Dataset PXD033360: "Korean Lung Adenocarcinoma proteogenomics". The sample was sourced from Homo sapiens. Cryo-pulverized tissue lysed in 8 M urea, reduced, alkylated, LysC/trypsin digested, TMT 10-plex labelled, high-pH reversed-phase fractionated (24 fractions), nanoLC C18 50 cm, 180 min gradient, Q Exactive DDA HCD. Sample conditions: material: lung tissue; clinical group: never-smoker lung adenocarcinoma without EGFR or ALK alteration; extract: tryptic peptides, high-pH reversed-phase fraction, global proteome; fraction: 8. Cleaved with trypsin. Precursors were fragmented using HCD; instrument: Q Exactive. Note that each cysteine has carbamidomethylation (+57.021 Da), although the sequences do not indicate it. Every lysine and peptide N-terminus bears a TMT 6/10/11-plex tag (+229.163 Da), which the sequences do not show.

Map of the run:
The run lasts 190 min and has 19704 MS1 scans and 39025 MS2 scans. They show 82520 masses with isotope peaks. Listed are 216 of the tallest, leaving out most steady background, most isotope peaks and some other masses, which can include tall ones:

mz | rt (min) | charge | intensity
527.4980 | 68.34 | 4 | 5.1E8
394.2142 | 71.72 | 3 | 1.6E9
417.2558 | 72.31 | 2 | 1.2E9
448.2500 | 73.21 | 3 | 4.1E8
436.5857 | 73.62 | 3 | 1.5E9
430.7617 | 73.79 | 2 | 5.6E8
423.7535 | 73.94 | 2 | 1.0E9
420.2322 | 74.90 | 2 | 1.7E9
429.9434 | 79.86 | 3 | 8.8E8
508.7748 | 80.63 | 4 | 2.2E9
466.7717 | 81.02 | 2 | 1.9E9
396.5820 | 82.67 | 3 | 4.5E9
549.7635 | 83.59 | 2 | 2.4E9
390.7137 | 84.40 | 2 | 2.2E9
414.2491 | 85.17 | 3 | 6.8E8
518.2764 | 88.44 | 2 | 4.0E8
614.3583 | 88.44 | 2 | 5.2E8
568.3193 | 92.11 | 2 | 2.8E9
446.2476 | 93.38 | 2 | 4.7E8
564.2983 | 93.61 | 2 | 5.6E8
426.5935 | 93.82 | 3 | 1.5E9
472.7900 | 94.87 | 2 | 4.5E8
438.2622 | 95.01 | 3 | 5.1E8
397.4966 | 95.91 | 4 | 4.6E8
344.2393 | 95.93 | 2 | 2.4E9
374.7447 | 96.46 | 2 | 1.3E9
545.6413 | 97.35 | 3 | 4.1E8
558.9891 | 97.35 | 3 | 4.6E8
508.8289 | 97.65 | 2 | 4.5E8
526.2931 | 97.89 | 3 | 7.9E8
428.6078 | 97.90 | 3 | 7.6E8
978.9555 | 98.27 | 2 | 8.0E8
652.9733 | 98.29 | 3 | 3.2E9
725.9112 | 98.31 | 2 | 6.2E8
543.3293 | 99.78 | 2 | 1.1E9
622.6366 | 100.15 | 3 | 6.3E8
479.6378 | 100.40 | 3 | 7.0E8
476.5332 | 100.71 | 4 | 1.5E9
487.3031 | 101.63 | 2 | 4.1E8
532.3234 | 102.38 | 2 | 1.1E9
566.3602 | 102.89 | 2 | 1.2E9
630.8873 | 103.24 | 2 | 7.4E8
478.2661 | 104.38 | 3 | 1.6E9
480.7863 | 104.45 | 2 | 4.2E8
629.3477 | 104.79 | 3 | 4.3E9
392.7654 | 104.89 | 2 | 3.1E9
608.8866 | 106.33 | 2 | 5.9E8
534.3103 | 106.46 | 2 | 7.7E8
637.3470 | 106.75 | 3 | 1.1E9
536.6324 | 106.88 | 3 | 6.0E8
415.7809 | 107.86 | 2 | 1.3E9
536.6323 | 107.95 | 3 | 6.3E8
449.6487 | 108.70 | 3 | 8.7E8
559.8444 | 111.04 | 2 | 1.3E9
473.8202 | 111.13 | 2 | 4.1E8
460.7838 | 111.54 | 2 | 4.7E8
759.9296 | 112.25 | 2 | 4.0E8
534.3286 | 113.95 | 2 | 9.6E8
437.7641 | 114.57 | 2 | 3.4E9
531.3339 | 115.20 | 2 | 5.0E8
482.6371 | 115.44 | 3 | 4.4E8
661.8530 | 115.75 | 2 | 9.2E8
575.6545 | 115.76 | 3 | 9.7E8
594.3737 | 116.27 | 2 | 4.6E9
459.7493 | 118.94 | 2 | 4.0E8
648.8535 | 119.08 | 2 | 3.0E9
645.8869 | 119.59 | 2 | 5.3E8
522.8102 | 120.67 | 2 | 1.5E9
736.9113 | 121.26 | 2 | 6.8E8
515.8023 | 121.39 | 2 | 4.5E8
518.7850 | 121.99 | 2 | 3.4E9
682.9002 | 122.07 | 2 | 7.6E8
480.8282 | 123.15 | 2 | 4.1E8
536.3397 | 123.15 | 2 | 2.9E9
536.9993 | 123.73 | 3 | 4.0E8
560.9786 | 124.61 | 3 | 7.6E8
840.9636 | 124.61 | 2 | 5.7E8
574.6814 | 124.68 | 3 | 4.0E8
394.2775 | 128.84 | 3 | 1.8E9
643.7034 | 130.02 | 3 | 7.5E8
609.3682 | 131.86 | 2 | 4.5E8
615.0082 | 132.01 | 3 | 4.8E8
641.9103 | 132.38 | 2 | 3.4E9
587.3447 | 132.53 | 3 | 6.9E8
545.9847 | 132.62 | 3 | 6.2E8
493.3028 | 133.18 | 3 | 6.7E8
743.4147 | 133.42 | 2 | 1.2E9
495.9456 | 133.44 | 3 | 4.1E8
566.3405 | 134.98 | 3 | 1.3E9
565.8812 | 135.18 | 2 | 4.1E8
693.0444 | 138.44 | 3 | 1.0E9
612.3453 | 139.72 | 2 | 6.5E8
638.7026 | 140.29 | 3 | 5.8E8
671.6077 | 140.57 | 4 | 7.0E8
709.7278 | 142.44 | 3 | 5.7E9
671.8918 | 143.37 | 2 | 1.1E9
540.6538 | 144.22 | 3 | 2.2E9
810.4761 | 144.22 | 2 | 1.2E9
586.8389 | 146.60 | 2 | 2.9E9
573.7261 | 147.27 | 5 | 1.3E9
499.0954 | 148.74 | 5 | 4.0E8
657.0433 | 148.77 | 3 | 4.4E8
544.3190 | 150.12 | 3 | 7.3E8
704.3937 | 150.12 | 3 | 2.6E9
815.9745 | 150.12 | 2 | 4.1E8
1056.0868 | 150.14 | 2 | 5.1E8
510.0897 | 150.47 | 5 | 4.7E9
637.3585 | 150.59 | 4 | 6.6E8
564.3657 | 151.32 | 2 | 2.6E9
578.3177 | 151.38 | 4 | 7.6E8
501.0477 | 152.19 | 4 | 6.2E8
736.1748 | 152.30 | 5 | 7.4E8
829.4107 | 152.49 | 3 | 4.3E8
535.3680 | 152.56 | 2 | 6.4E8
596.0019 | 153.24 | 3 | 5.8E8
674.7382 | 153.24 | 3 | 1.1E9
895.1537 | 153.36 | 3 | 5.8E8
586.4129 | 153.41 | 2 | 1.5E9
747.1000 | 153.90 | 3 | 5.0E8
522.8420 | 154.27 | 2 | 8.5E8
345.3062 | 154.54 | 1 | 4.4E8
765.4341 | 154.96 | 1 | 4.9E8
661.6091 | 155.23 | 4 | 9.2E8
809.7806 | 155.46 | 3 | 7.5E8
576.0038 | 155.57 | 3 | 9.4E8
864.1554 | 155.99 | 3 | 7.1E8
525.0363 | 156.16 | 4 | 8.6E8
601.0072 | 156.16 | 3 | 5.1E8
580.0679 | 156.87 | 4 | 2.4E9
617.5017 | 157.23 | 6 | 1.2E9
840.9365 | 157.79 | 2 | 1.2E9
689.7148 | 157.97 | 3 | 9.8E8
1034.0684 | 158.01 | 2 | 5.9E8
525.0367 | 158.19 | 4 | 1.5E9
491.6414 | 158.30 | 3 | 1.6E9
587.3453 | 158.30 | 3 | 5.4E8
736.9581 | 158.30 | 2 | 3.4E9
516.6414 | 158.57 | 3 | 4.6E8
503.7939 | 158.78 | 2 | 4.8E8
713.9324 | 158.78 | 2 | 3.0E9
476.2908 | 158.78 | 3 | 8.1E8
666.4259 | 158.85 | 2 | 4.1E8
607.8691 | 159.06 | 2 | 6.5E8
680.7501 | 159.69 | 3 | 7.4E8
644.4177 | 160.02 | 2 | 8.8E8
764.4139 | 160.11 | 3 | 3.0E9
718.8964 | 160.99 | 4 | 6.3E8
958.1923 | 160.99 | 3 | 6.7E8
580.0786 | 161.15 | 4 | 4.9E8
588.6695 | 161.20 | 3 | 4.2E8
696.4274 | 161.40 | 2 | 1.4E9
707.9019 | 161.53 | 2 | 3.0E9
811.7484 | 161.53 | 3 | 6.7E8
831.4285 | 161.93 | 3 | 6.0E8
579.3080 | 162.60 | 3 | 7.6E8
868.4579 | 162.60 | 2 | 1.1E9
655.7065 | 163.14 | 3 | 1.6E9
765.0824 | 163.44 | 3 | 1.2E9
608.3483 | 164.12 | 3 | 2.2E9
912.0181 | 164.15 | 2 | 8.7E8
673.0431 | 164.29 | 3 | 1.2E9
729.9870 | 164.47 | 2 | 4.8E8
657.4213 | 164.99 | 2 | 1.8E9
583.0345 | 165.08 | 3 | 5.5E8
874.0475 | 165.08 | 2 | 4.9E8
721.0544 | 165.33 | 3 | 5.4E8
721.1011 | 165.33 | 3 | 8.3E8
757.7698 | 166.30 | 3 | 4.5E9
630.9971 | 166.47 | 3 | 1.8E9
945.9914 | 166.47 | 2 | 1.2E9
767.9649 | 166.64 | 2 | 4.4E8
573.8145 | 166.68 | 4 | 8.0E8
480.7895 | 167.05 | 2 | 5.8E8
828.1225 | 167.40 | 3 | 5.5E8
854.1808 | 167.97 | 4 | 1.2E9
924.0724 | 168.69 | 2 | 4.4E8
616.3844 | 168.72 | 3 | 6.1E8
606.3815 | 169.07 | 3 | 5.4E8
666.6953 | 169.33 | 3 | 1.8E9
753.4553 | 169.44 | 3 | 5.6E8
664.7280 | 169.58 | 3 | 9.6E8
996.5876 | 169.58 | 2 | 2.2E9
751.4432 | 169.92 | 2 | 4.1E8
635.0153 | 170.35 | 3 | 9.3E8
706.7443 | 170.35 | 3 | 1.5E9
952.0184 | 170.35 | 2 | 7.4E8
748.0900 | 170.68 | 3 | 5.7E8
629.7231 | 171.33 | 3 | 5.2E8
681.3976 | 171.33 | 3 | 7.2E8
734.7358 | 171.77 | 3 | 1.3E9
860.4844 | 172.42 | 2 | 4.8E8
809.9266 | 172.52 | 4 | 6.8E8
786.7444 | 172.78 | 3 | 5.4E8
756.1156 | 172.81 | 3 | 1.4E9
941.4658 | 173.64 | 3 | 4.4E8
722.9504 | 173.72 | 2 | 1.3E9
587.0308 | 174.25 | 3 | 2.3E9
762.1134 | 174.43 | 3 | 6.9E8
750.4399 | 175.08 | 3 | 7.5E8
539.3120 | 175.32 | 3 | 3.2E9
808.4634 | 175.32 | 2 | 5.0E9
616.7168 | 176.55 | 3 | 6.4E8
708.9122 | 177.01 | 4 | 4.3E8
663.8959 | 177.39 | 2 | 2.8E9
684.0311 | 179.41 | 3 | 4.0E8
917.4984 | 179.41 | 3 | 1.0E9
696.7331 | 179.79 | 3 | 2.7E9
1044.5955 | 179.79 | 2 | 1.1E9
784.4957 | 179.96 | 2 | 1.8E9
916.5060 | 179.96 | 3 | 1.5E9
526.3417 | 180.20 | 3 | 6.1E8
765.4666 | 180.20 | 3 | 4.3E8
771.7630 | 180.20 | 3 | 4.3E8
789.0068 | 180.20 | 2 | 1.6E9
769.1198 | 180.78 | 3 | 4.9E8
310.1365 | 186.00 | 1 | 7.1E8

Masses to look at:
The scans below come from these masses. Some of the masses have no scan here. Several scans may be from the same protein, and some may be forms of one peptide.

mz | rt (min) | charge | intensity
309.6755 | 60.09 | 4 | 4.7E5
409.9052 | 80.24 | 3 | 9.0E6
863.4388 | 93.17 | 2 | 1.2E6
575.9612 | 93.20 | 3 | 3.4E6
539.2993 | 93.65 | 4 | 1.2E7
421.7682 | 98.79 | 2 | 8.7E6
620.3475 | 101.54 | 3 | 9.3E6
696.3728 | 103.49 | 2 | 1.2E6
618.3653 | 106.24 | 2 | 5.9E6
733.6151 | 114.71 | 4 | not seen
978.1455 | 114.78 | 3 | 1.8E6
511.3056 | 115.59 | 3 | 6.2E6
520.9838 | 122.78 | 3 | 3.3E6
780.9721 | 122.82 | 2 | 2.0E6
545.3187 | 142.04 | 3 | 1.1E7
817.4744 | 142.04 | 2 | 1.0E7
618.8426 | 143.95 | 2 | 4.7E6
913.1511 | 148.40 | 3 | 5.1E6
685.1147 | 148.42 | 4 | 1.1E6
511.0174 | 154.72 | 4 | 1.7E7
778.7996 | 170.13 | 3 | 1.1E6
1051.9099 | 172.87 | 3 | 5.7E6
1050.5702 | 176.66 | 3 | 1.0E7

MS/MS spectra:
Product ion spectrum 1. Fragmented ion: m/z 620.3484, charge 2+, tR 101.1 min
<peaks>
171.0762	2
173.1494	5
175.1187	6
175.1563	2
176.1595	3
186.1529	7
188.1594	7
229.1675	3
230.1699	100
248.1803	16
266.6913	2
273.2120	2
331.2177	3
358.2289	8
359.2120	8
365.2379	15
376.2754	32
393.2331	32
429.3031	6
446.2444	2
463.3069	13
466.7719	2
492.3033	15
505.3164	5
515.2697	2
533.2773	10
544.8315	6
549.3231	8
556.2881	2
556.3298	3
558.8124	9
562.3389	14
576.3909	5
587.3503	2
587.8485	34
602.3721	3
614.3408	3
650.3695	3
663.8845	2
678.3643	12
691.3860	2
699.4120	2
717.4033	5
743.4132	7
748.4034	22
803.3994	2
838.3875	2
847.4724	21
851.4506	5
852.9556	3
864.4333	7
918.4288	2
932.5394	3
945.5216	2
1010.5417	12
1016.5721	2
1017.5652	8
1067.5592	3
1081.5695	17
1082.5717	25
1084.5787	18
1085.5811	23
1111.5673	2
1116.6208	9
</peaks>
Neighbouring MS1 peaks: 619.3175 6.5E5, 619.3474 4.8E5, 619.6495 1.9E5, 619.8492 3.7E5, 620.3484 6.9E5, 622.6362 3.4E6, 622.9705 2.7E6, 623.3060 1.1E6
Ion assignments:
mz,ion
376.2754,y1 +K
505.3164,y2 +E
562.3389,y3 +G
691.3860,y4 +E
748.4034,y5 +G
847.4724,y6 +V
393.2331,b1 +Y
492.3033,b2 +V
549.3231,b3 +G
678.3643,b4 +E
864.4333,b6 +GE
365.2379,a1
650.3695,a4
230.1699,cleaved tag
Hits: {"YVGEGEK": "90%"}
Further peaks fit a co-eluting peptide: ESSPIPSPTSDRK/3 at m/z 620.35, with b2 446.2444, b3 533.2773, b5 743.4132, y6 932.5394, y8 1116.6208

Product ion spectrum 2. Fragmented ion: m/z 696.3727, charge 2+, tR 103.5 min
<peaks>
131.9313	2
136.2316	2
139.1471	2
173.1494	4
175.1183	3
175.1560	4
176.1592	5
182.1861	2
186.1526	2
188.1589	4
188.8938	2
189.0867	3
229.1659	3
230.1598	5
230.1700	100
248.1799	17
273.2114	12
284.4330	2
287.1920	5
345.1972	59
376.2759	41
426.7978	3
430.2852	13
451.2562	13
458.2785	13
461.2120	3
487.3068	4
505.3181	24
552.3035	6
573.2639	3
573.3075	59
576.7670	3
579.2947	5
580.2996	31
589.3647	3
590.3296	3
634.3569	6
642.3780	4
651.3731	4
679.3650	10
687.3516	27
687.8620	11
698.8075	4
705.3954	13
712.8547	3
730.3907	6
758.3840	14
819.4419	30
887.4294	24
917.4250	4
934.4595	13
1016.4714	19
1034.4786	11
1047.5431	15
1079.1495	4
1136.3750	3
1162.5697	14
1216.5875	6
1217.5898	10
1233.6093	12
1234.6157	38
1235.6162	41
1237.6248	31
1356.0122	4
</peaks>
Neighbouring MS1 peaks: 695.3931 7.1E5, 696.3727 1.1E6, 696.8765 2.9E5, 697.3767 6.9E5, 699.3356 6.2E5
Ion assignments:
mz,ion
376.2759,y1 +K
505.3181,y2 +E
634.3569,y3 +E
705.3954,y4 +A
819.4419,y5 +N
934.4595,y6 +D
1047.5431,y7 +L
345.1972,b1 +D
458.2785,b2 +L
573.3075,b3 +D
687.3516,b4 +N
758.3840,b5 +A
887.4294,b6 +E
1016.4714,b7 +E
487.3068,y2-H2O
917.4250,y6-NH3
430.2852,a2
730.3907,a5
687.8620,precursor-NH3++
230.1700,cleaved tag
Hits: {"DLDNAEEK": "99%"}

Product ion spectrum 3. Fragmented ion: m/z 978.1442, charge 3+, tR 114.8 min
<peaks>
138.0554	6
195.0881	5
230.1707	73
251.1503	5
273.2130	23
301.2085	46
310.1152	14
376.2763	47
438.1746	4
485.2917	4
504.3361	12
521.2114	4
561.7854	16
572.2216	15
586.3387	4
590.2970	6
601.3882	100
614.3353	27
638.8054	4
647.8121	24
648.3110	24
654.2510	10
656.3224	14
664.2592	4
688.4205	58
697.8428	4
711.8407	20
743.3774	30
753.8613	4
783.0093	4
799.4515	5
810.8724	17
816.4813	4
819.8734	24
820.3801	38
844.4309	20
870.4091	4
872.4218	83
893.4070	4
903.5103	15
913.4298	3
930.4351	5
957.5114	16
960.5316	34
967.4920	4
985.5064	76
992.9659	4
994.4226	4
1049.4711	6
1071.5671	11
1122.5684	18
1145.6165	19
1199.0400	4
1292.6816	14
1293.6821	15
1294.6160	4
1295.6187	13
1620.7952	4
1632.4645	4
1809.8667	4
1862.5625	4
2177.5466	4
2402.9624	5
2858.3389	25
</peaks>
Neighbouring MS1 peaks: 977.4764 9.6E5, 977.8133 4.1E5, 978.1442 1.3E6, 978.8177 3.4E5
Ion assignments:
mz,ion
376.2763,y1 +K
504.3361,y2 +Q
601.3882,y3 +P
688.4205,y4 +S
816.4813,y5 +Q
903.5103,y6 +S
960.5316,y7 +G
1145.6165,y9 +GQ
1292.6816,y10 +F
301.2085,b1 +A
485.2917,b3 +PS
614.3353,b4 +E
743.3774,b5 +E
872.4218,b6 +E
985.5064,b7 +L
1122.5684,b8 +H
561.7854,b8++
590.2970,b9++ +G
1294.6160,b10 +D
647.8121,b10++
711.8407,b11++ +Q
819.8734,b13++ +TD
893.4070,b14++ +F
799.4515,y5-NH3
1071.5671,y8-NH3
967.4920,b7-H2O
638.8054,b10-H2O++
810.8724,b13-H2O++
1049.4711,b18-NH3++
273.2130,a1
586.3387,a4
844.4309,a6
957.5114,a7
195.0881,int HG
251.1503,int LH
310.1152,int HGD
438.1746,int HGDQ
572.2216,int PSEEE
230.1707,cleaved tag
648.3110,b10++ isotope
820.3801,b13++ isotope
1293.6821,y10 isotope
1295.6187,b10 isotope
Hits: {"APSEEELHGDQTDFGQGSQSPQK via the M+2 peak": "99%"}

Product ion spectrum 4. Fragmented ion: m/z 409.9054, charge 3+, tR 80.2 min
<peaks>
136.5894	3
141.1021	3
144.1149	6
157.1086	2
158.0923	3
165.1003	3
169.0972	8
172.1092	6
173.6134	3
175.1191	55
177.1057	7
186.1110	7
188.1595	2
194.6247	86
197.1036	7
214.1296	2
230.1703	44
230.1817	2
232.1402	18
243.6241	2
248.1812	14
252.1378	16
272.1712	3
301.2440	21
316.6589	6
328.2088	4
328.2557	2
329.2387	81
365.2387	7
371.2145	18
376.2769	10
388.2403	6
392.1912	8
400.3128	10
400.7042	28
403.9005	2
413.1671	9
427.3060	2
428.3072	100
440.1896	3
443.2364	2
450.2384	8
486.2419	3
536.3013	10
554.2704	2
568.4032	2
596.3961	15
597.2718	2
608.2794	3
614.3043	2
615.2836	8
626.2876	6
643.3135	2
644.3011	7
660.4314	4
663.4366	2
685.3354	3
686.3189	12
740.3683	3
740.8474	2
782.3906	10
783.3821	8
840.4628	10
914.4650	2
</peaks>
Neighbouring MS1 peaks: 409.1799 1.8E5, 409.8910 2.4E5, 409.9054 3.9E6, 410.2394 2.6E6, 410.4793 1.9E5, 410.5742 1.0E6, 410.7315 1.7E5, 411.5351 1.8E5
Ion assignments:
mz,ion
175.1191,y1 +R
388.2403,y3 +GR
194.6247,y3++
252.1378,y4++ +D
316.6589,y5++ +E
400.7042,y7++ +PA
450.2384,y8++ +V
329.2387,b1 +V
428.3072,b2 +V
596.3961,b4 +PA
840.4628,b6 +ED
157.1086,y1-H2O
158.0923,y1-NH3
371.2145,y3-NH3
186.1110,y3-NH3++
486.2419,y4-NH3
243.6241,y4-NH3++
614.3043,y5-H2O
615.2836,y5-NH3
685.3354,y6-H2O
686.3189,y6-NH3
782.3906,y7-H2O
783.3821,y7-NH3
392.1912,y7-NH3++
301.2440,a1
400.3128,a2
568.4032,a4
403.9005,precursor-H2O+++
141.1021,int PA-CO
169.0972,int PA
214.1296,int GR
413.1671,int PAED
626.2876,int PAEDGR
230.1703,cleaved tag
Hits: {"VVPAEDGRR": "99%"}

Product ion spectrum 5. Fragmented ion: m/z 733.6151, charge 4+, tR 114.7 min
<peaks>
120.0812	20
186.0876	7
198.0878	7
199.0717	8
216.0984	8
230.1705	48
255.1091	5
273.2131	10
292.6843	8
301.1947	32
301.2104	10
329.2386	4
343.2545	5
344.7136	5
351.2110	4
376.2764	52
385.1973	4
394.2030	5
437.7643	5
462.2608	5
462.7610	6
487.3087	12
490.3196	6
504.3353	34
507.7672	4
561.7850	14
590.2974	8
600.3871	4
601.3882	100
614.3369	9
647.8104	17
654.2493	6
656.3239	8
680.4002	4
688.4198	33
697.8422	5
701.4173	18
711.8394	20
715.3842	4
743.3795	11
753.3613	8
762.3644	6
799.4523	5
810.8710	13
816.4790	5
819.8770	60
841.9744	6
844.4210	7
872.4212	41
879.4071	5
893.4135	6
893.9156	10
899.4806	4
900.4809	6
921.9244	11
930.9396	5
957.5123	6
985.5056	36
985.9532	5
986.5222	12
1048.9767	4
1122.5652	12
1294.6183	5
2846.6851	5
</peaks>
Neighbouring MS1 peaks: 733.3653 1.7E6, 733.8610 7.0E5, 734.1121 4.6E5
Ion assignments:
mz,ion
376.2764,y1 +K
504.3353,y2 +Q
601.3882,y3 +P
301.1947,y3++
688.4198,y4 +S
344.7136,y4++
816.4790,y5 +Q
301.2104,b1 +A
614.3369,b4 +PSE
743.3795,b5 +E
872.4212,b6 +E
985.5056,b7 +L
1122.5652,b8 +H
561.7850,b8++
590.2974,b9++ +G
1294.6183,b10 +D
647.8104,b10++
711.8394,b11++ +Q
762.3644,b12++ +T
819.8770,b13++ +D
893.4135,b14++ +F
921.9244,b15++ +G
985.9532,b16++ +Q
487.3087,y2-NH3
292.6843,y3-NH3++
799.4523,y5-NH3
753.3613,b12-H2O++
810.8710,b13-H2O++
1048.9767,b18-H2O++
273.2131,a1
715.3842,a5
844.4210,a6
957.5123,a7
186.0876,int GQ
198.0878,int SQ-H2O
216.0984,int SQ
120.0812,imm(F)
230.1705,cleaved tag
893.9156,b14++ isotope
Hits: {"APSEEELHGDQTDFGQGSQSPQK via the M+1 peak": "90%"}

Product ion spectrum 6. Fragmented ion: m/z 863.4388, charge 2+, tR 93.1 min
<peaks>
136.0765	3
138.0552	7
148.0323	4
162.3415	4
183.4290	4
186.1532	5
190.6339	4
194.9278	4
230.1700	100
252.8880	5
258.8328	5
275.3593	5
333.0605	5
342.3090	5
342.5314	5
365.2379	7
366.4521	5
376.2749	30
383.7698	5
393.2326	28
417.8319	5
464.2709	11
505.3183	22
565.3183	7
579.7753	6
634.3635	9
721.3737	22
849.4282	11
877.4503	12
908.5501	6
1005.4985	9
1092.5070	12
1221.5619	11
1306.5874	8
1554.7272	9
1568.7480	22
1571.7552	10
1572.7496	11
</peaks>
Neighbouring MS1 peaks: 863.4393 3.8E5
Ion assignments:
mz,ion
376.2749,y1 +K
505.3183,y2 +E
634.3635,y3 +E
877.4503,y5 +NE
1005.4985,y6 +Q
393.2326,b1 +Y
464.2709,b2 +A
721.3737,b4 +EQ
849.4282,b5 +Q
1092.5070,b7 +NE
1221.5619,b8 +E
365.2379,a1
565.3183,a3
136.0765,imm(Y)
230.1700,cleaved tag
Hits: {"YAEQQNEEEK": "99%"}

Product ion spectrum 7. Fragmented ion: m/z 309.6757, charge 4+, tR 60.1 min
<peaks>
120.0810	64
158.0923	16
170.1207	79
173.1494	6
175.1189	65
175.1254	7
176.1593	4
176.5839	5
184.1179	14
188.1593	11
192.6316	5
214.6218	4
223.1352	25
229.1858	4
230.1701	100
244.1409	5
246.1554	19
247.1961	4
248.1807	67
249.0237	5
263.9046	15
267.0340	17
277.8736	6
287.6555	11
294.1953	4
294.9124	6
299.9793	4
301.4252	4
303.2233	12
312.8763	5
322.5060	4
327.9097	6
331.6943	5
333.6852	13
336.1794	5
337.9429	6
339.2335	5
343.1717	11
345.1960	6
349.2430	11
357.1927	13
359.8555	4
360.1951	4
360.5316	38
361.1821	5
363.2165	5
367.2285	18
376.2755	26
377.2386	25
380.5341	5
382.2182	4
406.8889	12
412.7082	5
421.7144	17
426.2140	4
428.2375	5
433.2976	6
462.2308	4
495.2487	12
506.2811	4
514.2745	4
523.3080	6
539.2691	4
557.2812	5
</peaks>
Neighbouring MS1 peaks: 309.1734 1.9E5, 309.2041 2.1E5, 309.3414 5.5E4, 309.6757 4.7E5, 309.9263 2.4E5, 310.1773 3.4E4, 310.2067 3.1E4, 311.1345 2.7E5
Ion assignments:
mz,ion
175.1189,y1 +R
223.1352,y3++ +NR
287.6555,y4++ +E
244.1409,y5+++ +R
377.2386,b1 +F
506.2811,b2 +E
331.6943,b3++ +R
158.0923,y1-NH3
428.2375,y3-NH3
214.6218,y3-NH3++
557.2812,y4-NH3
357.1927,y5-NH3++
421.7144,y6-NH3++
349.2430,a1
120.0810,imm(F)
230.1701,cleaved tag
Hits: {"FERENRR": "80%"}

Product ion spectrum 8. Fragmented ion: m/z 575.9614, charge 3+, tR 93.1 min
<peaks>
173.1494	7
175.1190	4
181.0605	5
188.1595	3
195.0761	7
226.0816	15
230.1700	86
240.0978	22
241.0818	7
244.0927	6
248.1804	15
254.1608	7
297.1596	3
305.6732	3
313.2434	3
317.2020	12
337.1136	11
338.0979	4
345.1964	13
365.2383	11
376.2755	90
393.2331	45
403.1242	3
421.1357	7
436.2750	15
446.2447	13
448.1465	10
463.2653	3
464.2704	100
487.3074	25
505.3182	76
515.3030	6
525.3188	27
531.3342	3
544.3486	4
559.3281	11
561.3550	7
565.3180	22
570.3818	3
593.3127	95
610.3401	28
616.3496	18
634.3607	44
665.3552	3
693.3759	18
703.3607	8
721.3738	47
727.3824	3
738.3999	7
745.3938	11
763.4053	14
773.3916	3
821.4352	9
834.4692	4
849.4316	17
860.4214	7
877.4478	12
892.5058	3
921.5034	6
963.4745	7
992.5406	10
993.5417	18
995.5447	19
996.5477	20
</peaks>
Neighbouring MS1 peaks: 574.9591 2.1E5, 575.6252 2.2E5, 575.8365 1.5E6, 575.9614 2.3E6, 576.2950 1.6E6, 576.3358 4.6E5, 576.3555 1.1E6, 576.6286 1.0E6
The same neutral mass as scan 6, at another charge and at about the same time. The peaks in common include scan 6's b1, b2, b4, b5, y1, y2, y3 and y5.
Ion assignments:
mz,ion
376.2755,y1 +K
505.3182,y2 +E
634.3607,y3 +E
763.4053,y4 +E
877.4478,y5 +N
393.2331,b1 +Y
464.2704,b2 +A
593.3127,b3 +E
721.3738,b4 +Q
849.4316,b5 +Q
963.4745,b6 +N
487.3074,y2-H2O
616.3496,y3-H2O
745.3938,y4-H2O
860.4214,y5-NH3
703.3607,b4-H2O
365.2383,a1
436.2750,a2
565.3180,a3
693.3759,a4
821.4352,a5
226.0816,int NE-H2O
244.0927,int NE
230.1700,cleaved tag
Hits: {"YAEQQNEEEK": "99%"}

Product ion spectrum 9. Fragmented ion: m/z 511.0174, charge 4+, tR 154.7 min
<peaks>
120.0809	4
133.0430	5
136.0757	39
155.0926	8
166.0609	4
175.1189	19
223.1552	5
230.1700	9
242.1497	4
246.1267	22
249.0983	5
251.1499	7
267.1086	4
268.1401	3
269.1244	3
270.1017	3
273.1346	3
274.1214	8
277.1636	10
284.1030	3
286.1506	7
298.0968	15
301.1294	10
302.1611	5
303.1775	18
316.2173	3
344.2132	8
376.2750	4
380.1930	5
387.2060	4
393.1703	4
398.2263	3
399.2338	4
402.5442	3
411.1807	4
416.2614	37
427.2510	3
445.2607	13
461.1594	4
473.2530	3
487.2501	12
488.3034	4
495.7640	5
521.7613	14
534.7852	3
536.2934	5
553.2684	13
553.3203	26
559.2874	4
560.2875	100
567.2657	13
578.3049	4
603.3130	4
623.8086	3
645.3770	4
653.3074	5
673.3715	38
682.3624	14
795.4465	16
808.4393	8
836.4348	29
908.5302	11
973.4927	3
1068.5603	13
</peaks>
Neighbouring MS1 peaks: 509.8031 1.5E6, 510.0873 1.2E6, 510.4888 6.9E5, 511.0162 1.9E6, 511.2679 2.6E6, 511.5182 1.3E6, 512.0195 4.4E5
Ion assignments:
mz,ion
175.1189,y1 +R
303.1775,y2 +Q
416.2614,y3 +L
553.3203,y4 +H
277.1636,y4++
682.3624,y5 +E
795.4465,y6 +L
398.2263,y6++
908.5302,y7 +L
1068.5603,y8 +C
534.7852,y8++
603.3130,y9++ +H
402.5442,y9+++
344.2132,b1 +N
445.2607,b2 +T
560.2875,b3 +D
673.3715,b4 +L
836.4348,b5 +Y
973.4927,b6 +H
487.2501,b6++
567.2657,b7++ +C
623.8086,b8++ +L
286.1506,y2-NH3
399.2338,y3-NH3
536.2934,y4-NH3
427.2510,b2-H2O
316.2173,a1
645.3770,a4
808.4393,a5
223.1552,int HL-CO
242.1497,int LQ
246.1267,int CL-CO
249.0983,int EH-H2O
251.1499,int HL
267.1086,int EH
270.1017,int HC-CO
273.1346,int YH-CO
274.1214,int CL
298.0968,int HC
301.1294,int YH
380.1930,int LEH
387.2060,int CLL
411.1807,int HCL
461.1594,int YHC
133.0430,imm(C(cam))
136.0757,imm(Y)
230.1700,cleaved tag
Hits: {"NTDLYHCLLEHLQR": "99%"}

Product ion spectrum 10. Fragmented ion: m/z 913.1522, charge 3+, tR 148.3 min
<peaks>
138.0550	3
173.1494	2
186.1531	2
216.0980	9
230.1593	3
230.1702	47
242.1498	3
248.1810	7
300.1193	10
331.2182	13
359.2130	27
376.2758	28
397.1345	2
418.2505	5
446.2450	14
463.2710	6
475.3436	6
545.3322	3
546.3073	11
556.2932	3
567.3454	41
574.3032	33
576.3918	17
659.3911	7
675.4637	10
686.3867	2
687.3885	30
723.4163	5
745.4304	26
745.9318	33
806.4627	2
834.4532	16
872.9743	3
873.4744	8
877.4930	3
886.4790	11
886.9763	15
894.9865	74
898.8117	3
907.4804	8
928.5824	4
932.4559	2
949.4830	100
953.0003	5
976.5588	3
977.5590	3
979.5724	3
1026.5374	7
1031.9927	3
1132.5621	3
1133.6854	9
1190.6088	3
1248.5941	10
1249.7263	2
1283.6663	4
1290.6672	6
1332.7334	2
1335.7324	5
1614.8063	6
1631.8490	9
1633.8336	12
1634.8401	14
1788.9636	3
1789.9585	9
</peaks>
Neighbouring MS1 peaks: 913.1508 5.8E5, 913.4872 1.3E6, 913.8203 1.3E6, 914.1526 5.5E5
Ion assignments:
mz,ion
376.2758,y1 +K
475.3436,y2 +V
576.3918,y3 +T
675.4637,y4 +V
1133.6854,y8
567.3454,y8++
745.4304,y11++ +LQD
1788.9636,y14 +PSD
894.9865,y14++
359.2130,b1 +E
446.2450,b2 +S
574.3032,b3 +Q
687.3885,b4 +L
834.4532,b5 +F
949.4830,b6 +D
1248.5941,b9 +PSD
1031.9927,b16++
928.5824,y6-NH3
886.4790,y14-NH3++
556.2932,b3-H2O
932.4559,b6-NH3
331.2182,a1
418.2505,a2
546.3073,a3
659.3911,a4
806.4627,a5
907.4804,precursor-NH3+++
216.0980,int SQ
242.1498,int QL
300.1193,int DPS
230.1702,cleaved tag
745.9318,y11++ isotope
886.9763,y14-NH3++ isotope
Hits: {"ESQLFDPSDLQDTSNRVTVK": "99%"}

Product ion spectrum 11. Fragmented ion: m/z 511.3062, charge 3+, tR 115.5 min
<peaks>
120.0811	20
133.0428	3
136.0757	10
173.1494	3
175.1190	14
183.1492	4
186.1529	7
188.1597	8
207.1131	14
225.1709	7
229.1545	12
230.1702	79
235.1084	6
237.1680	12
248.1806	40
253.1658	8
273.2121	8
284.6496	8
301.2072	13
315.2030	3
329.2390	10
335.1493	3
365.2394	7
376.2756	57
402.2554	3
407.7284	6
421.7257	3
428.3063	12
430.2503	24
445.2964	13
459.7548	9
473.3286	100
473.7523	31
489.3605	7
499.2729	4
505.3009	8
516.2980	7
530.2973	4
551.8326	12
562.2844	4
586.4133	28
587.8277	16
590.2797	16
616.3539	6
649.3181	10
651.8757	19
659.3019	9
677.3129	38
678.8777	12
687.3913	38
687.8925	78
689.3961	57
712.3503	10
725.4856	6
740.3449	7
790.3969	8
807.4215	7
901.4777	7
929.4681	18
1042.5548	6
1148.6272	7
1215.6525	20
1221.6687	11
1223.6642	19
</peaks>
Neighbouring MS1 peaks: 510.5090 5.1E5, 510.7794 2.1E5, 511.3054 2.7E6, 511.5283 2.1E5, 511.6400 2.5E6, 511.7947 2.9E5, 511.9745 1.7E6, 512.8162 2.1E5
Ion assignments:
mz,ion
376.2756,y1 +K
473.3286,y2 +P
237.1680,y2++
586.4133,y3 +L
428.3063,y5++ +IR
551.8326,y7++ +CS
616.3539,y8++ +E
301.2072,b1 +A
430.2503,b2 +E
590.2797,b3 +C
677.3129,b4 +S
790.3969,b5 +I
473.7523,b6++ +R
530.2973,b7++ +L
725.4856,y4-NH3
659.3019,b4-H2O
929.4681,b6-NH3
1042.5548,b7-NH3
273.2121,a1
402.2554,a2
562.2844,a3
649.3181,a4
505.3009,precursor-H2O+++
133.0428,imm(C(cam))
230.1702,cleaved tag
Hits: {"AECSIRLPK": "99%"}

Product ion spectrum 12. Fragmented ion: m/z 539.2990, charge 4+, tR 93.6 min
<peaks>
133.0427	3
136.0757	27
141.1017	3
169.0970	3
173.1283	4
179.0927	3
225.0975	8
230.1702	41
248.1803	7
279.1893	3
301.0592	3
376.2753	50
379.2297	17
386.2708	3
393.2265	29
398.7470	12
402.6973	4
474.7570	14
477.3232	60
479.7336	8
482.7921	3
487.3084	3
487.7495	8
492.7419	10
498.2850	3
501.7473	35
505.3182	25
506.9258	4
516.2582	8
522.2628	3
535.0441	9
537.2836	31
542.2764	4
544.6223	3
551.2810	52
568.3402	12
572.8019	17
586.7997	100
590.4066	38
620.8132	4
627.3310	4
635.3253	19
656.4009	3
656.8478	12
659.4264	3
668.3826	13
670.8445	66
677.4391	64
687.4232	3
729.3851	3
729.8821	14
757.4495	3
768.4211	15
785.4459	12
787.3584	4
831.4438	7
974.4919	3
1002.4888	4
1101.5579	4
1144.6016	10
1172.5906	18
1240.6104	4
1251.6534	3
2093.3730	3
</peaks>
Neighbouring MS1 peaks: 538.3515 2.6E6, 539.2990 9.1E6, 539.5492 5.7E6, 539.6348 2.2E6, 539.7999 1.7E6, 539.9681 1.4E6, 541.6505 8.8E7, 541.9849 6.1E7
Ion assignments:
mz,ion
376.2753,y1 +K
477.3232,y2 +T
590.4066,y3 +L
677.4391,y4 +S
402.6973,b4++
1002.4888,b6 +PT
501.7473,b6++
1101.5579,b7 +V
551.2810,b7++
1172.5906,b8 +A
586.7997,b8++
635.3253,b9++ +P
670.8445,b10++ +A
522.2628,b12+++ +HS
659.4264,y4-H2O
398.7470,y5-H2O++
482.7921,y7-H2O++
568.3402,y9-NH3++
498.2850,b2-NH3
627.3310,b3-NH3
787.3584,b4-NH3
492.7419,b6-H2O++
542.2764,b7-H2O++
974.4919,a6
1144.6016,a8
535.0441,precursor-NH3++++
141.1017,int AP-CO
169.0970,int AP
225.0975,int HS
133.0427,imm(C(cam))
230.1702,cleaved tag
Hits: {"ERECPTVAPAHSLTK": "98%"}

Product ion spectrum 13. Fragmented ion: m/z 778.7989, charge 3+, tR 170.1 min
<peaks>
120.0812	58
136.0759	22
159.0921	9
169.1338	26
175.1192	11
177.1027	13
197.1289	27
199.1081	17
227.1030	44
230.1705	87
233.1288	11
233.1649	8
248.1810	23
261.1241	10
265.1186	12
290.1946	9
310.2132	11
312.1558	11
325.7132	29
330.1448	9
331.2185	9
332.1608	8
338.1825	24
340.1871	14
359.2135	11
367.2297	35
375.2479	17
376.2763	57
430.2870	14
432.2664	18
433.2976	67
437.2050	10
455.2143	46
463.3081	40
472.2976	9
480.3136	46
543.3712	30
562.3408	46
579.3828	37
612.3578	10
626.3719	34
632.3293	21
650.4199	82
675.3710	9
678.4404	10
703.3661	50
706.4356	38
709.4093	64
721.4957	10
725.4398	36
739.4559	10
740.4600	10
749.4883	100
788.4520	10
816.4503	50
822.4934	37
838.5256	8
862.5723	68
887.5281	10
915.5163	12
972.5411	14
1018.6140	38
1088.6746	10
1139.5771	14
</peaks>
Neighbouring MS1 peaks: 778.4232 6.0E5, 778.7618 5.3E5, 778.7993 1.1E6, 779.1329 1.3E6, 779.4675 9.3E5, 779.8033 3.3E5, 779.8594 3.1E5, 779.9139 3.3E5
Ion assignments:
mz,ion
376.2763,y1 +K
433.2976,y2 +G
562.3408,y3 +Q(deam)
709.4093,y4 +F
822.4934,y5 +L
1018.6140,y7 +PV
367.2297,b1 +H
480.3136,b2 +I
579.3828,b3 +V
290.1946,b3++
650.4199,b4 +A
325.7132,b4++
749.4883,b5 +V
375.2479,b5++
862.5723,b6 +L
1088.6746,b8 +PE
721.4957,a5
169.1338,int PV-CO
197.1289,int PV
199.1081,int PE-CO
227.1030,int PE
310.2132,int VLP
312.1558,int DPV
340.1871,int LPE
455.2143,int PEID
120.0812,imm(F)
230.1705,cleaved tag
Hits: {"HIVAVLPEIDPVLFQ(deam)GK": "99%"}

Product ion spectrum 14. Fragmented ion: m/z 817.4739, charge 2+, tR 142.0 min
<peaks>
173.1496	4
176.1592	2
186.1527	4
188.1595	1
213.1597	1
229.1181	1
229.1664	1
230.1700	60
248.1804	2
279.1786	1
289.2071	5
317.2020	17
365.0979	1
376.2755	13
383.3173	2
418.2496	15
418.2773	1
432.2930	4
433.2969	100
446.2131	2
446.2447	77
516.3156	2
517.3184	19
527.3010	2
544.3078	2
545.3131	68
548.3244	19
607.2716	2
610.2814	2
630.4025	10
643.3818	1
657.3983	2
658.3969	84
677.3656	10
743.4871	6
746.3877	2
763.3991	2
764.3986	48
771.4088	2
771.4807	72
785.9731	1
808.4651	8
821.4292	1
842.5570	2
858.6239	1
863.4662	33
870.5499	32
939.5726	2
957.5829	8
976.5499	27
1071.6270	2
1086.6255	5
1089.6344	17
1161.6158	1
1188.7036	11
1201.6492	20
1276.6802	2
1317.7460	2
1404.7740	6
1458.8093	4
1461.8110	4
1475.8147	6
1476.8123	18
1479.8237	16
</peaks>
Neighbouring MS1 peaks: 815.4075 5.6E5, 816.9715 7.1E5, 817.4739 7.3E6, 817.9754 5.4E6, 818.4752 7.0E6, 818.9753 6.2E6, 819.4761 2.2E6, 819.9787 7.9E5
Ion assignments:
mz,ion
376.2755,y1 +K
433.2969,y2 +G
548.3244,y3 +D
677.3656,y4 +E
764.3986,y5 +S
863.4662,y6 +V
976.5499,y7 +L
1089.6344,y8 +L
1188.7036,y9 +V
1317.7460,y10 +E
317.2020,b1 +S
446.2447,b2 +E
545.3131,b3 +V
658.3969,b4 +L
771.4807,b5 +L
870.5499,b6 +V
957.5829,b7 +S
1086.6255,b8 +E
1201.6492,b9 +D
746.3877,y5-H2O
1071.6270,y8-H2O
527.3010,b3-H2O
939.5726,b7-H2O
289.2071,a1
418.2496,a2
517.3184,a3
630.4025,a4
743.4871,a5
842.5570,a6
808.4651,precursor-H2O++
213.1597,int VL
229.1181,int EV
230.1700,cleaved tag
Hits: {"SEVLLVSEDGK": "99%"}

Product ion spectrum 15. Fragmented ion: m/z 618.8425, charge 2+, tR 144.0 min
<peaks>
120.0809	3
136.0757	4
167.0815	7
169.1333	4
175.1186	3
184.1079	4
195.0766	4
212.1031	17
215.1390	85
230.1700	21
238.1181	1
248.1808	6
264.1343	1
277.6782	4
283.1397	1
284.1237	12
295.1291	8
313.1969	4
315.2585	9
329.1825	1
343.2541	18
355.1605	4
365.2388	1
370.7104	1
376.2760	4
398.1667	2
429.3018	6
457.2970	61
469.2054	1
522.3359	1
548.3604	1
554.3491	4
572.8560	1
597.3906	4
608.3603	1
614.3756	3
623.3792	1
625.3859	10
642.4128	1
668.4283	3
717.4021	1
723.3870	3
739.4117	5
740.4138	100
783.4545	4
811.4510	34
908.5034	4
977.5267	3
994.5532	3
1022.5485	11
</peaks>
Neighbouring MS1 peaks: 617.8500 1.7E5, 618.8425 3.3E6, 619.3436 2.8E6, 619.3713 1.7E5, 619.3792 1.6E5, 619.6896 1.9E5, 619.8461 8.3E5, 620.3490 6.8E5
Ion assignments:
mz,ion
215.1390,y2 +PV
329.1825,y3 +N
343.2541,b1 +L
457.2970,b2 +N
554.3491,b3 +P
625.3859,b4 +A
740.4138,b5 +D
811.4510,b6 +A
908.5034,b7 +P
1022.5485,b8 +N
608.3603,b4-NH3
723.3870,b5-NH3
315.2585,a1
429.3018,a2
597.3906,a4
783.4545,a6
994.5532,a8
184.1079,int NP-CO
212.1031,int NP
283.1397,int NPA
284.1237,int PAD
355.1605,int PADA
398.1667,int NPAD
230.1700,cleaved tag
Hits: {"LNPADAPNPV": "99%"}

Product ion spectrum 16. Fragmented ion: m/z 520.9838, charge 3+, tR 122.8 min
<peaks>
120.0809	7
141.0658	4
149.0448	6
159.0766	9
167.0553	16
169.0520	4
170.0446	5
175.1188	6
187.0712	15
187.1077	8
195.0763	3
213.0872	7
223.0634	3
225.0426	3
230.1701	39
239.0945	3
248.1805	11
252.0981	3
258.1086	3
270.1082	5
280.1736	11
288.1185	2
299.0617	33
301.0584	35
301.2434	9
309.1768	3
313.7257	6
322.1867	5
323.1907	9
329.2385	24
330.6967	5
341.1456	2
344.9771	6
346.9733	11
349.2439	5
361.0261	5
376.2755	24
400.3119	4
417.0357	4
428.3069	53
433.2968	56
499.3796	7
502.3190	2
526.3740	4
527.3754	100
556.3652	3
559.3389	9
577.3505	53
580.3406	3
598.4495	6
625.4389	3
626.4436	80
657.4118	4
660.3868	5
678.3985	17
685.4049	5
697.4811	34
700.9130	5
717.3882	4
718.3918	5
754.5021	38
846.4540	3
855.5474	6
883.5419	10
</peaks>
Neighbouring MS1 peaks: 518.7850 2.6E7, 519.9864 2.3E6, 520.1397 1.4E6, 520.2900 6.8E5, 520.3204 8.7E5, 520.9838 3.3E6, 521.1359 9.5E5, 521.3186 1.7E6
Ion assignments:
mz,ion
376.2755,y1 +K
433.2968,y2 +G
577.3505,y4 +GS
678.3985,y5 +T
329.2385,b1 +V
428.3069,b2 +V
527.3754,b3 +V
626.4436,b4 +V
697.4811,b5 +A
754.5021,b6 +G
883.5419,b7 +E
502.3190,y3-H2O
559.3389,y4-H2O
280.1736,y4-H2O++
660.3868,y5-H2O
330.6967,y5-H2O++
846.4540,y7-H2O
301.2434,a1
400.3119,a2
499.3796,a3
598.4495,a4
855.5474,a7
141.0658,int TG-H2O
159.0766,int TG
187.0712,int GE
258.1086,int AGE
270.1082,int GET-H2O
288.1185,int GET
230.1701,cleaved tag
Hits: {"VVVVAGETGSGK": "99%"}

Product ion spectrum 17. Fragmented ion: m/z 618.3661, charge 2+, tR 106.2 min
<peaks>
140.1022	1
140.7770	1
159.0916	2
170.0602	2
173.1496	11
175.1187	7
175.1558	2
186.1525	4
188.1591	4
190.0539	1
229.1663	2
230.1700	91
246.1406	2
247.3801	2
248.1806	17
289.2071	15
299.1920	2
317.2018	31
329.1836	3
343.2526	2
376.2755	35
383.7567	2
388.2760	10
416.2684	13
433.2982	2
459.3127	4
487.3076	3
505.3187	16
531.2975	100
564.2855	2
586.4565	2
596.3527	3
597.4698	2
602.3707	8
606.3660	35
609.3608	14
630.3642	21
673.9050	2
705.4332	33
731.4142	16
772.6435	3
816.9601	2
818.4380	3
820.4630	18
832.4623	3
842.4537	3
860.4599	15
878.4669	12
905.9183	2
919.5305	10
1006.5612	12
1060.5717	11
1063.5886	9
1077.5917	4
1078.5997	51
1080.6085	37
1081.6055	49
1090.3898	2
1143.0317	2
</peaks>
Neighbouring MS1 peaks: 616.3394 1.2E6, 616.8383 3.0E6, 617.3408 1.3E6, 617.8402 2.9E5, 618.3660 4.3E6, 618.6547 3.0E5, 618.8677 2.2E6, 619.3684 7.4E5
Ion assignments:
mz,ion
376.2755,y1 +K
505.3187,y2 +E
606.3660,y3 +T
705.4332,y4 +V
820.4630,y5 +D
919.5305,y6 +V
317.2018,b1 +S
416.2684,b2 +V
531.2975,b3 +D
630.3642,b4 +V
731.4142,b5 +T
860.4599,b6 +E
487.3076,y2-H2O
842.4537,b6-H2O
289.2071,a1
388.2760,a2
602.3707,a4
832.4623,a6
609.3608,precursor-H2O++
230.1700,cleaved tag
Hits: {"SVDVTEK": "99%"}

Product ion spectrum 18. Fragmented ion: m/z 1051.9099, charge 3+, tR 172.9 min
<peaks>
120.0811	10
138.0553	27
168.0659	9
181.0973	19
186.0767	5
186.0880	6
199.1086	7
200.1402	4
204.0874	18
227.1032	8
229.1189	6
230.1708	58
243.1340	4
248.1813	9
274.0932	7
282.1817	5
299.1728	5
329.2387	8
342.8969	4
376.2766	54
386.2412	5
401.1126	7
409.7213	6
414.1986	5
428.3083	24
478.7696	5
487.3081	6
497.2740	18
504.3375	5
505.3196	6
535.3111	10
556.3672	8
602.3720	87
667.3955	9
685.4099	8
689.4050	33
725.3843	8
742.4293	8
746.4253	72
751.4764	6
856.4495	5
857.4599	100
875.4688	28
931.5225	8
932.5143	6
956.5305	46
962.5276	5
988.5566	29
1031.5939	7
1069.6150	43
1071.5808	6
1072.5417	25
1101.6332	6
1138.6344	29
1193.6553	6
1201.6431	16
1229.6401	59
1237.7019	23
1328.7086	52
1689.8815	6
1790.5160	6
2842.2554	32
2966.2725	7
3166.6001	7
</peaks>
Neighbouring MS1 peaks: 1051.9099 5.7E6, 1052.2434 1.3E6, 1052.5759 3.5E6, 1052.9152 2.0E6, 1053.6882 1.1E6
Ion assignments:
mz,ion
376.2766,y1 +K
505.3196,y2 +E
602.3720,y3 +P
689.4050,y4 +S
746.4253,y5 +G
875.4688,y6 +E
988.5566,y7 +L
1101.6332,y8 +I
329.2387,b1 +V
428.3083,b2 +V
556.3672,b3 +Q
685.4099,b4 +E
742.4293,b5 +G
857.4599,b6 +D
956.5305,b7 +V
1069.6150,b8 +L
1229.6401,b9 +C
1328.7086,b10 +V
487.3081,y2-H2O
667.3955,b4-H2O
1201.6431,a9
181.0973,int PT-H2O
186.0880,int GQ
199.1086,int PT
227.1032,int PE
229.1189,int VE
243.1340,int EI
299.1728,int IGQ
414.1986,int VQEG
497.2740,int PTIGQ
230.1708,cleaved tag
Hits: {"VVQEGDVLCVPTIGQVEILEGSPEK": "99%"}

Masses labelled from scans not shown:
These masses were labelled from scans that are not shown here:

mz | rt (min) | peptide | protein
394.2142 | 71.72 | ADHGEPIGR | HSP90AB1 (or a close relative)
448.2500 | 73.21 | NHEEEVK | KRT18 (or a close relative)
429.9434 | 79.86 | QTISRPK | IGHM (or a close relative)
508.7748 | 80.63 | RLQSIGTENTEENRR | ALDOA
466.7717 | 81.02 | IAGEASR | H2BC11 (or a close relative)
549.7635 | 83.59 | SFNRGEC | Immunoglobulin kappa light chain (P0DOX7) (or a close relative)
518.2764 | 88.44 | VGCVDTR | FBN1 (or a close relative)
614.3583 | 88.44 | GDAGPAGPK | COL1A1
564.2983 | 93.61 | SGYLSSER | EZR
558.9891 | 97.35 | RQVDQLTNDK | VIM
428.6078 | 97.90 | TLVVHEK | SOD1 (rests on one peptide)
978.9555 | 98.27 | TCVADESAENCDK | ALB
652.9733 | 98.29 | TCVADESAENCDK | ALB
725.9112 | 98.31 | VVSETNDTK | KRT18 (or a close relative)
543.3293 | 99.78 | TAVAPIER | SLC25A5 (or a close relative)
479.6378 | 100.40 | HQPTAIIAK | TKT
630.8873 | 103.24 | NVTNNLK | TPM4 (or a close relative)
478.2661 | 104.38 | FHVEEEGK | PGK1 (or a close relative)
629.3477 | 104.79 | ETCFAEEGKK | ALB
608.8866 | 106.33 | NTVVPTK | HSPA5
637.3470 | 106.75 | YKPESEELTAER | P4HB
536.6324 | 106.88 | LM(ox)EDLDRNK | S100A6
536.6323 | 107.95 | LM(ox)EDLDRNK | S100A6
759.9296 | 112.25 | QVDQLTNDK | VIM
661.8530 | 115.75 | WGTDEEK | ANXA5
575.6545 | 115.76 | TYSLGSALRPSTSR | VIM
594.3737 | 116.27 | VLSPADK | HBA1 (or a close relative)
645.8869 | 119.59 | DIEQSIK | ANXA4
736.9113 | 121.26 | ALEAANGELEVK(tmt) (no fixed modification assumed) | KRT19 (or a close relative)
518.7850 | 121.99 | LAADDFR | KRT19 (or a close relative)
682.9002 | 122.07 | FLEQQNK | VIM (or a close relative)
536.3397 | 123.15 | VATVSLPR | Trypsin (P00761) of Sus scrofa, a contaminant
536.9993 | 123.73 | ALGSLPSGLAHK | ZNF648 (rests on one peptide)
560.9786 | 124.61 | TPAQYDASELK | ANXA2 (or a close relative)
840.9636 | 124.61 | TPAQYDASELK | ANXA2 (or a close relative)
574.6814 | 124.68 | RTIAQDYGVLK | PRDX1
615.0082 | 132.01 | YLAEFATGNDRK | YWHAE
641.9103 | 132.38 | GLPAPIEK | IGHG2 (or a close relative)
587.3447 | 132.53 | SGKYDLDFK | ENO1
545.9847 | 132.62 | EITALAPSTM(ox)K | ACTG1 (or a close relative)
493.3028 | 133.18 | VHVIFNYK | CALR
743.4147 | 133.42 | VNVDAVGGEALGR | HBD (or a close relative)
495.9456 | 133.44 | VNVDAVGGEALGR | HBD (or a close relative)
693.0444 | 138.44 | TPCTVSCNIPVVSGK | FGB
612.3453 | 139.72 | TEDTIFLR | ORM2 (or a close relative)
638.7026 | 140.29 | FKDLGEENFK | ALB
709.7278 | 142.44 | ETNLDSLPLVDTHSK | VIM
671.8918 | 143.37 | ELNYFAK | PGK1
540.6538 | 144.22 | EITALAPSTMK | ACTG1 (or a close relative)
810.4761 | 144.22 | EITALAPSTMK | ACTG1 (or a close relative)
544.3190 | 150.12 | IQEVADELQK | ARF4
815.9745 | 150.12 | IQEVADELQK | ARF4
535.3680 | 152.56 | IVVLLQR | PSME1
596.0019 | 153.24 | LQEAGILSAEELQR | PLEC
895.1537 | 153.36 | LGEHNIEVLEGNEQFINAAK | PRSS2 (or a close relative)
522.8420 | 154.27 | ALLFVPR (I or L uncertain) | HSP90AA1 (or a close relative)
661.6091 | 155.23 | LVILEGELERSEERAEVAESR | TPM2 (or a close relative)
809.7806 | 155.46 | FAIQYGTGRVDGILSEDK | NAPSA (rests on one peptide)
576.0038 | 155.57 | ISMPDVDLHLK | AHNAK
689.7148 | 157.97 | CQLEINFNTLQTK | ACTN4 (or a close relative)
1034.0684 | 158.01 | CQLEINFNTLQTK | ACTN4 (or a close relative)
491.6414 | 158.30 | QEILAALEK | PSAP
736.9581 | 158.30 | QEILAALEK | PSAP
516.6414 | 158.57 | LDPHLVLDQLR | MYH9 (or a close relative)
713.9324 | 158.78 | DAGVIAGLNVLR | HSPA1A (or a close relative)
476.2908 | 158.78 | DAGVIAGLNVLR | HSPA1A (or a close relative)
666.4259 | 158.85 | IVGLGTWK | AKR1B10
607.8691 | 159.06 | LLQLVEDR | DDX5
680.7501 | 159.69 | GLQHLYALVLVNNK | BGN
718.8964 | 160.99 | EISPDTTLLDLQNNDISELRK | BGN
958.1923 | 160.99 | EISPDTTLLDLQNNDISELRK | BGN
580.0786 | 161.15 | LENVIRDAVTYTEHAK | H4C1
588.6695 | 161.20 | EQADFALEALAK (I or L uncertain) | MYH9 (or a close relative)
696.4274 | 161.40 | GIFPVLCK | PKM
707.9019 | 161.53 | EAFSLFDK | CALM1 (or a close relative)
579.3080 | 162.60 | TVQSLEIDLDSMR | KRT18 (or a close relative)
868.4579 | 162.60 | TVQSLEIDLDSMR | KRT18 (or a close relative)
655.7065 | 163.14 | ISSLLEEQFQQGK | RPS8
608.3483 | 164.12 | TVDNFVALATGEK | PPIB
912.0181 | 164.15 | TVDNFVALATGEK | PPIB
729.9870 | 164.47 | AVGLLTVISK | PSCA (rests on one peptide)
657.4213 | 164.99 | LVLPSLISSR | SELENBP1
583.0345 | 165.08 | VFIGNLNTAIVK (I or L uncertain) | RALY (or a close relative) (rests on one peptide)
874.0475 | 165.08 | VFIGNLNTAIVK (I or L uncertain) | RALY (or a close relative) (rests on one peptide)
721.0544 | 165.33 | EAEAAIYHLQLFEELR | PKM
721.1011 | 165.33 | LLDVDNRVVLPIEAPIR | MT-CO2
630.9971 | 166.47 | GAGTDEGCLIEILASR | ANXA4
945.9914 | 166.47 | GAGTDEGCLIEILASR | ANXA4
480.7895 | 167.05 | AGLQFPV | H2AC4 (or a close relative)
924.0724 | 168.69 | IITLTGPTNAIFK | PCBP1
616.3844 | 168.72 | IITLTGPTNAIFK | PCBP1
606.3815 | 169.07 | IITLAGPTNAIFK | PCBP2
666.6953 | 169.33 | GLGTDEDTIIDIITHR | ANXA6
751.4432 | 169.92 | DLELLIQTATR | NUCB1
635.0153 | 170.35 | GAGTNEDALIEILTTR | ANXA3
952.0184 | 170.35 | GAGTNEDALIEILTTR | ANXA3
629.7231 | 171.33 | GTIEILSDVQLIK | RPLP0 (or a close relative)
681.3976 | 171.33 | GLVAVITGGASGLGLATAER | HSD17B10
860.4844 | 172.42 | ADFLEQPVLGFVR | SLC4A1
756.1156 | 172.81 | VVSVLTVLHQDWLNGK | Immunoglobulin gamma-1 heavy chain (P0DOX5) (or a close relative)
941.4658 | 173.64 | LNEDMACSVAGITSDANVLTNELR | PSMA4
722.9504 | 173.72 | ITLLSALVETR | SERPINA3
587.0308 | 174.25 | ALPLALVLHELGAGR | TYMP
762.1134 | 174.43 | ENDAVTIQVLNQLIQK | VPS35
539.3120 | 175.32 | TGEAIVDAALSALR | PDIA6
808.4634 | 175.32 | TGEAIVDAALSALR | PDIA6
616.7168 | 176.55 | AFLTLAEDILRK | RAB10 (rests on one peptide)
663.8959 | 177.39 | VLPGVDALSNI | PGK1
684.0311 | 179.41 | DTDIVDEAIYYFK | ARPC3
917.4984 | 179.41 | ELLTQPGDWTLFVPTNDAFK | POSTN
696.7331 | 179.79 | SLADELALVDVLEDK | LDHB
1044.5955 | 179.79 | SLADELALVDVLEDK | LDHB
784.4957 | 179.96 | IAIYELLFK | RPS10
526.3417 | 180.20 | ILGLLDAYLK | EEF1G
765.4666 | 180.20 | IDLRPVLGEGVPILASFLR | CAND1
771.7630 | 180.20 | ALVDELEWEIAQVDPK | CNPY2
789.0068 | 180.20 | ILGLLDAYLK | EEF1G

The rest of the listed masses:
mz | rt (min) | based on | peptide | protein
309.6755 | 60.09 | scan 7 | FERENRR (uncertain) | RABGAP1, if the peptide is right
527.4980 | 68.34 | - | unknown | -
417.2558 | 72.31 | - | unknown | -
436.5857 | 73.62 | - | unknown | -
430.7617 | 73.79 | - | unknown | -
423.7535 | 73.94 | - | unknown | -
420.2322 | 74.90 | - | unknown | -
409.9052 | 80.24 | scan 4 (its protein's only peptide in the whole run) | VVPAEDGRR | RAB3D (rests on one peptide)
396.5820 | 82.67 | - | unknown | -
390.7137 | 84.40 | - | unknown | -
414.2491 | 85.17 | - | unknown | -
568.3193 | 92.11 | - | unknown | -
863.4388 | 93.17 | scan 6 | YAEQQNEEEK | DHX29
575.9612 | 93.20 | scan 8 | YAEQQNEEEK | DHX29
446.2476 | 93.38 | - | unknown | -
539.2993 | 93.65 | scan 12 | ERECPTVAPAHSLTK | LIMCH1
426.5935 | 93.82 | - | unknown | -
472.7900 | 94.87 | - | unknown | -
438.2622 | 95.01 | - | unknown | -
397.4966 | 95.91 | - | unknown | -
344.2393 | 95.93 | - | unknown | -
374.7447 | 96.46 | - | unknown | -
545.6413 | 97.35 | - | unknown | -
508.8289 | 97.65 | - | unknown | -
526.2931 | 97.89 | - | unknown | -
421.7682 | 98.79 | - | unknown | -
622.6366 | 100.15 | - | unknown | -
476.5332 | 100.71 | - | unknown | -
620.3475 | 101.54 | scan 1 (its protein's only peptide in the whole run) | YVGEGEK | SPAST (rests on one peptide)
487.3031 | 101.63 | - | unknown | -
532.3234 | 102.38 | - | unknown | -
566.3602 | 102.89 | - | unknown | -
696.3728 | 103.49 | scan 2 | DLDNAEEK | RABGAP1
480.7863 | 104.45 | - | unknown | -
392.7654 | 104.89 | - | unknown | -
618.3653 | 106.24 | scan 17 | SVDVTEK | DHX29 (or a close relative)
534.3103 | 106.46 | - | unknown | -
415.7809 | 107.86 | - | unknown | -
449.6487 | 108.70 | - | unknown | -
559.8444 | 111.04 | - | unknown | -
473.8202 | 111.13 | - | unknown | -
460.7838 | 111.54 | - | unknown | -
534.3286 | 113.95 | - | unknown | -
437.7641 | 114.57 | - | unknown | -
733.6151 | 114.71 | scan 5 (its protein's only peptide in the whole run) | APSEEELHGDQTDFGQGSQSPQK via the M+1 peak | SSH3 (rests on one peptide)
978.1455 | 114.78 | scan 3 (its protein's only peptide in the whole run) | APSEEELHGDQTDFGQGSQSPQK via the M+2 peak | SSH3 (rests on one peptide)
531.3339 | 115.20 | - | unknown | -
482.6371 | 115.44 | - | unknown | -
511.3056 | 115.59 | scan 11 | AECSIRLPK | MTA2
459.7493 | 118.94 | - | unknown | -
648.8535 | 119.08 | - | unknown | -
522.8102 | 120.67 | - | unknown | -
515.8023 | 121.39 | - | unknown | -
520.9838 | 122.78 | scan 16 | VVVVAGETGSGK | DHX29
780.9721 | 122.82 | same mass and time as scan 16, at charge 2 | VVVVAGETGSGK | DHX29
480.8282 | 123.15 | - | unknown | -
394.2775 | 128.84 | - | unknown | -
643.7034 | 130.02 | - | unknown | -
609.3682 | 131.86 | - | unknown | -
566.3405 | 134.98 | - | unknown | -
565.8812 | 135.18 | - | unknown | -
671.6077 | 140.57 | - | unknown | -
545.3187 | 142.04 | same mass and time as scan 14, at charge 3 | SEVLLVSEDGK | NAGK
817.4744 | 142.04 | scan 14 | SEVLLVSEDGK | NAGK
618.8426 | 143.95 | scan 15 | LNPADAPNPV | MTA2
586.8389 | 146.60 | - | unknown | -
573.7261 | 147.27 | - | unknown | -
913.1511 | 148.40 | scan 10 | ESQLFDPSDLQDTSNRVTVK | LIMCH1
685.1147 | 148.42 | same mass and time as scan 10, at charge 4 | ESQLFDPSDLQDTSNRVTVK | LIMCH1
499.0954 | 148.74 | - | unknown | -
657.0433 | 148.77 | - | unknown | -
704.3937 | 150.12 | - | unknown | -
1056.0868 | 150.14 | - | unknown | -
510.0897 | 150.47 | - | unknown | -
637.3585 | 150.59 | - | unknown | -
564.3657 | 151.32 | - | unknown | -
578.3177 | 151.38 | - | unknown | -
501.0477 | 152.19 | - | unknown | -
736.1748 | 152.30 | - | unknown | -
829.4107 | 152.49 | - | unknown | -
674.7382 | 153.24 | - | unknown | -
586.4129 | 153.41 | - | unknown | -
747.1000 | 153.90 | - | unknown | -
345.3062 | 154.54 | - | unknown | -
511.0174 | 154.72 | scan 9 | NTDLYHCLLEHLQR | POF1B
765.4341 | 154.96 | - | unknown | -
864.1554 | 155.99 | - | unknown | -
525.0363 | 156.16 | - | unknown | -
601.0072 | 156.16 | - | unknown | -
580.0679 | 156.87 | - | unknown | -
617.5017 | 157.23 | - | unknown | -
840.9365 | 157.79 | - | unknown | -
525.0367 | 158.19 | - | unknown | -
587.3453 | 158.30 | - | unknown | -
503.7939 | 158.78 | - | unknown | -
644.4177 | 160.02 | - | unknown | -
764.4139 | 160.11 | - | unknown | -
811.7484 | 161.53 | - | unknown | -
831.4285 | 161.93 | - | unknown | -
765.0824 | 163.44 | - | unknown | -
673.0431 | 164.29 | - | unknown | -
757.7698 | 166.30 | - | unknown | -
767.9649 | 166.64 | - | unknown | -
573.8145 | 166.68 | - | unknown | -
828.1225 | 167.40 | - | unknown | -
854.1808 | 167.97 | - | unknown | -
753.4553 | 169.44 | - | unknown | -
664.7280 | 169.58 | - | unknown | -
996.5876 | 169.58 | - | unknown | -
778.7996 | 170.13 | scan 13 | HIVAVLPEIDPVLFQ(deam)GK | NAGK
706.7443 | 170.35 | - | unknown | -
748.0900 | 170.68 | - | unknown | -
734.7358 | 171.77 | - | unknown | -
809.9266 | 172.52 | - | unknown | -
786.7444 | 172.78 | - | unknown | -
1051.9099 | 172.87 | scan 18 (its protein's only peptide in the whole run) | VVQEGDVLCVPTIGQVEILEGSPEK | PEX6 (rests on one peptide)
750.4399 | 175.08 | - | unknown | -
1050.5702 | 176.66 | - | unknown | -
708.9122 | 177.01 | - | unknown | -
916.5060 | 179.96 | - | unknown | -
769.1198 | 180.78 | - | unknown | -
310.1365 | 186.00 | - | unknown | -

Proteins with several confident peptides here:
- Scans 6, 8, 16 and 17: 3 peptides of ATP-dependent RNA helicase DHX29 (DHX29, Q7Z478). These scans cover residues 236-245, 590-601 and 1236-1242 of its 1369 residues. 1 of the peptides could also come from a close relative.
- Scans 10 and 12: 2 peptides of LIM and calponin homology domains-containing protein 1 (LIMCH1, Q9UPQ0). These scans cover residues 96-115 and 574-588 of its 1083 residues.
- Scans 11 and 15: 2 peptides of Metastasis-associated protein MTA2 (MTA2, O94776). These scans cover residues 493-501 and 596-605 of its 668 residues.
- Scans 13 and 14: 2 peptides of N-acetyl-D-glucosamine kinase (NAGK, Q9UJ70). These scans cover residues 15-25 and 245-261 of its 344 residues.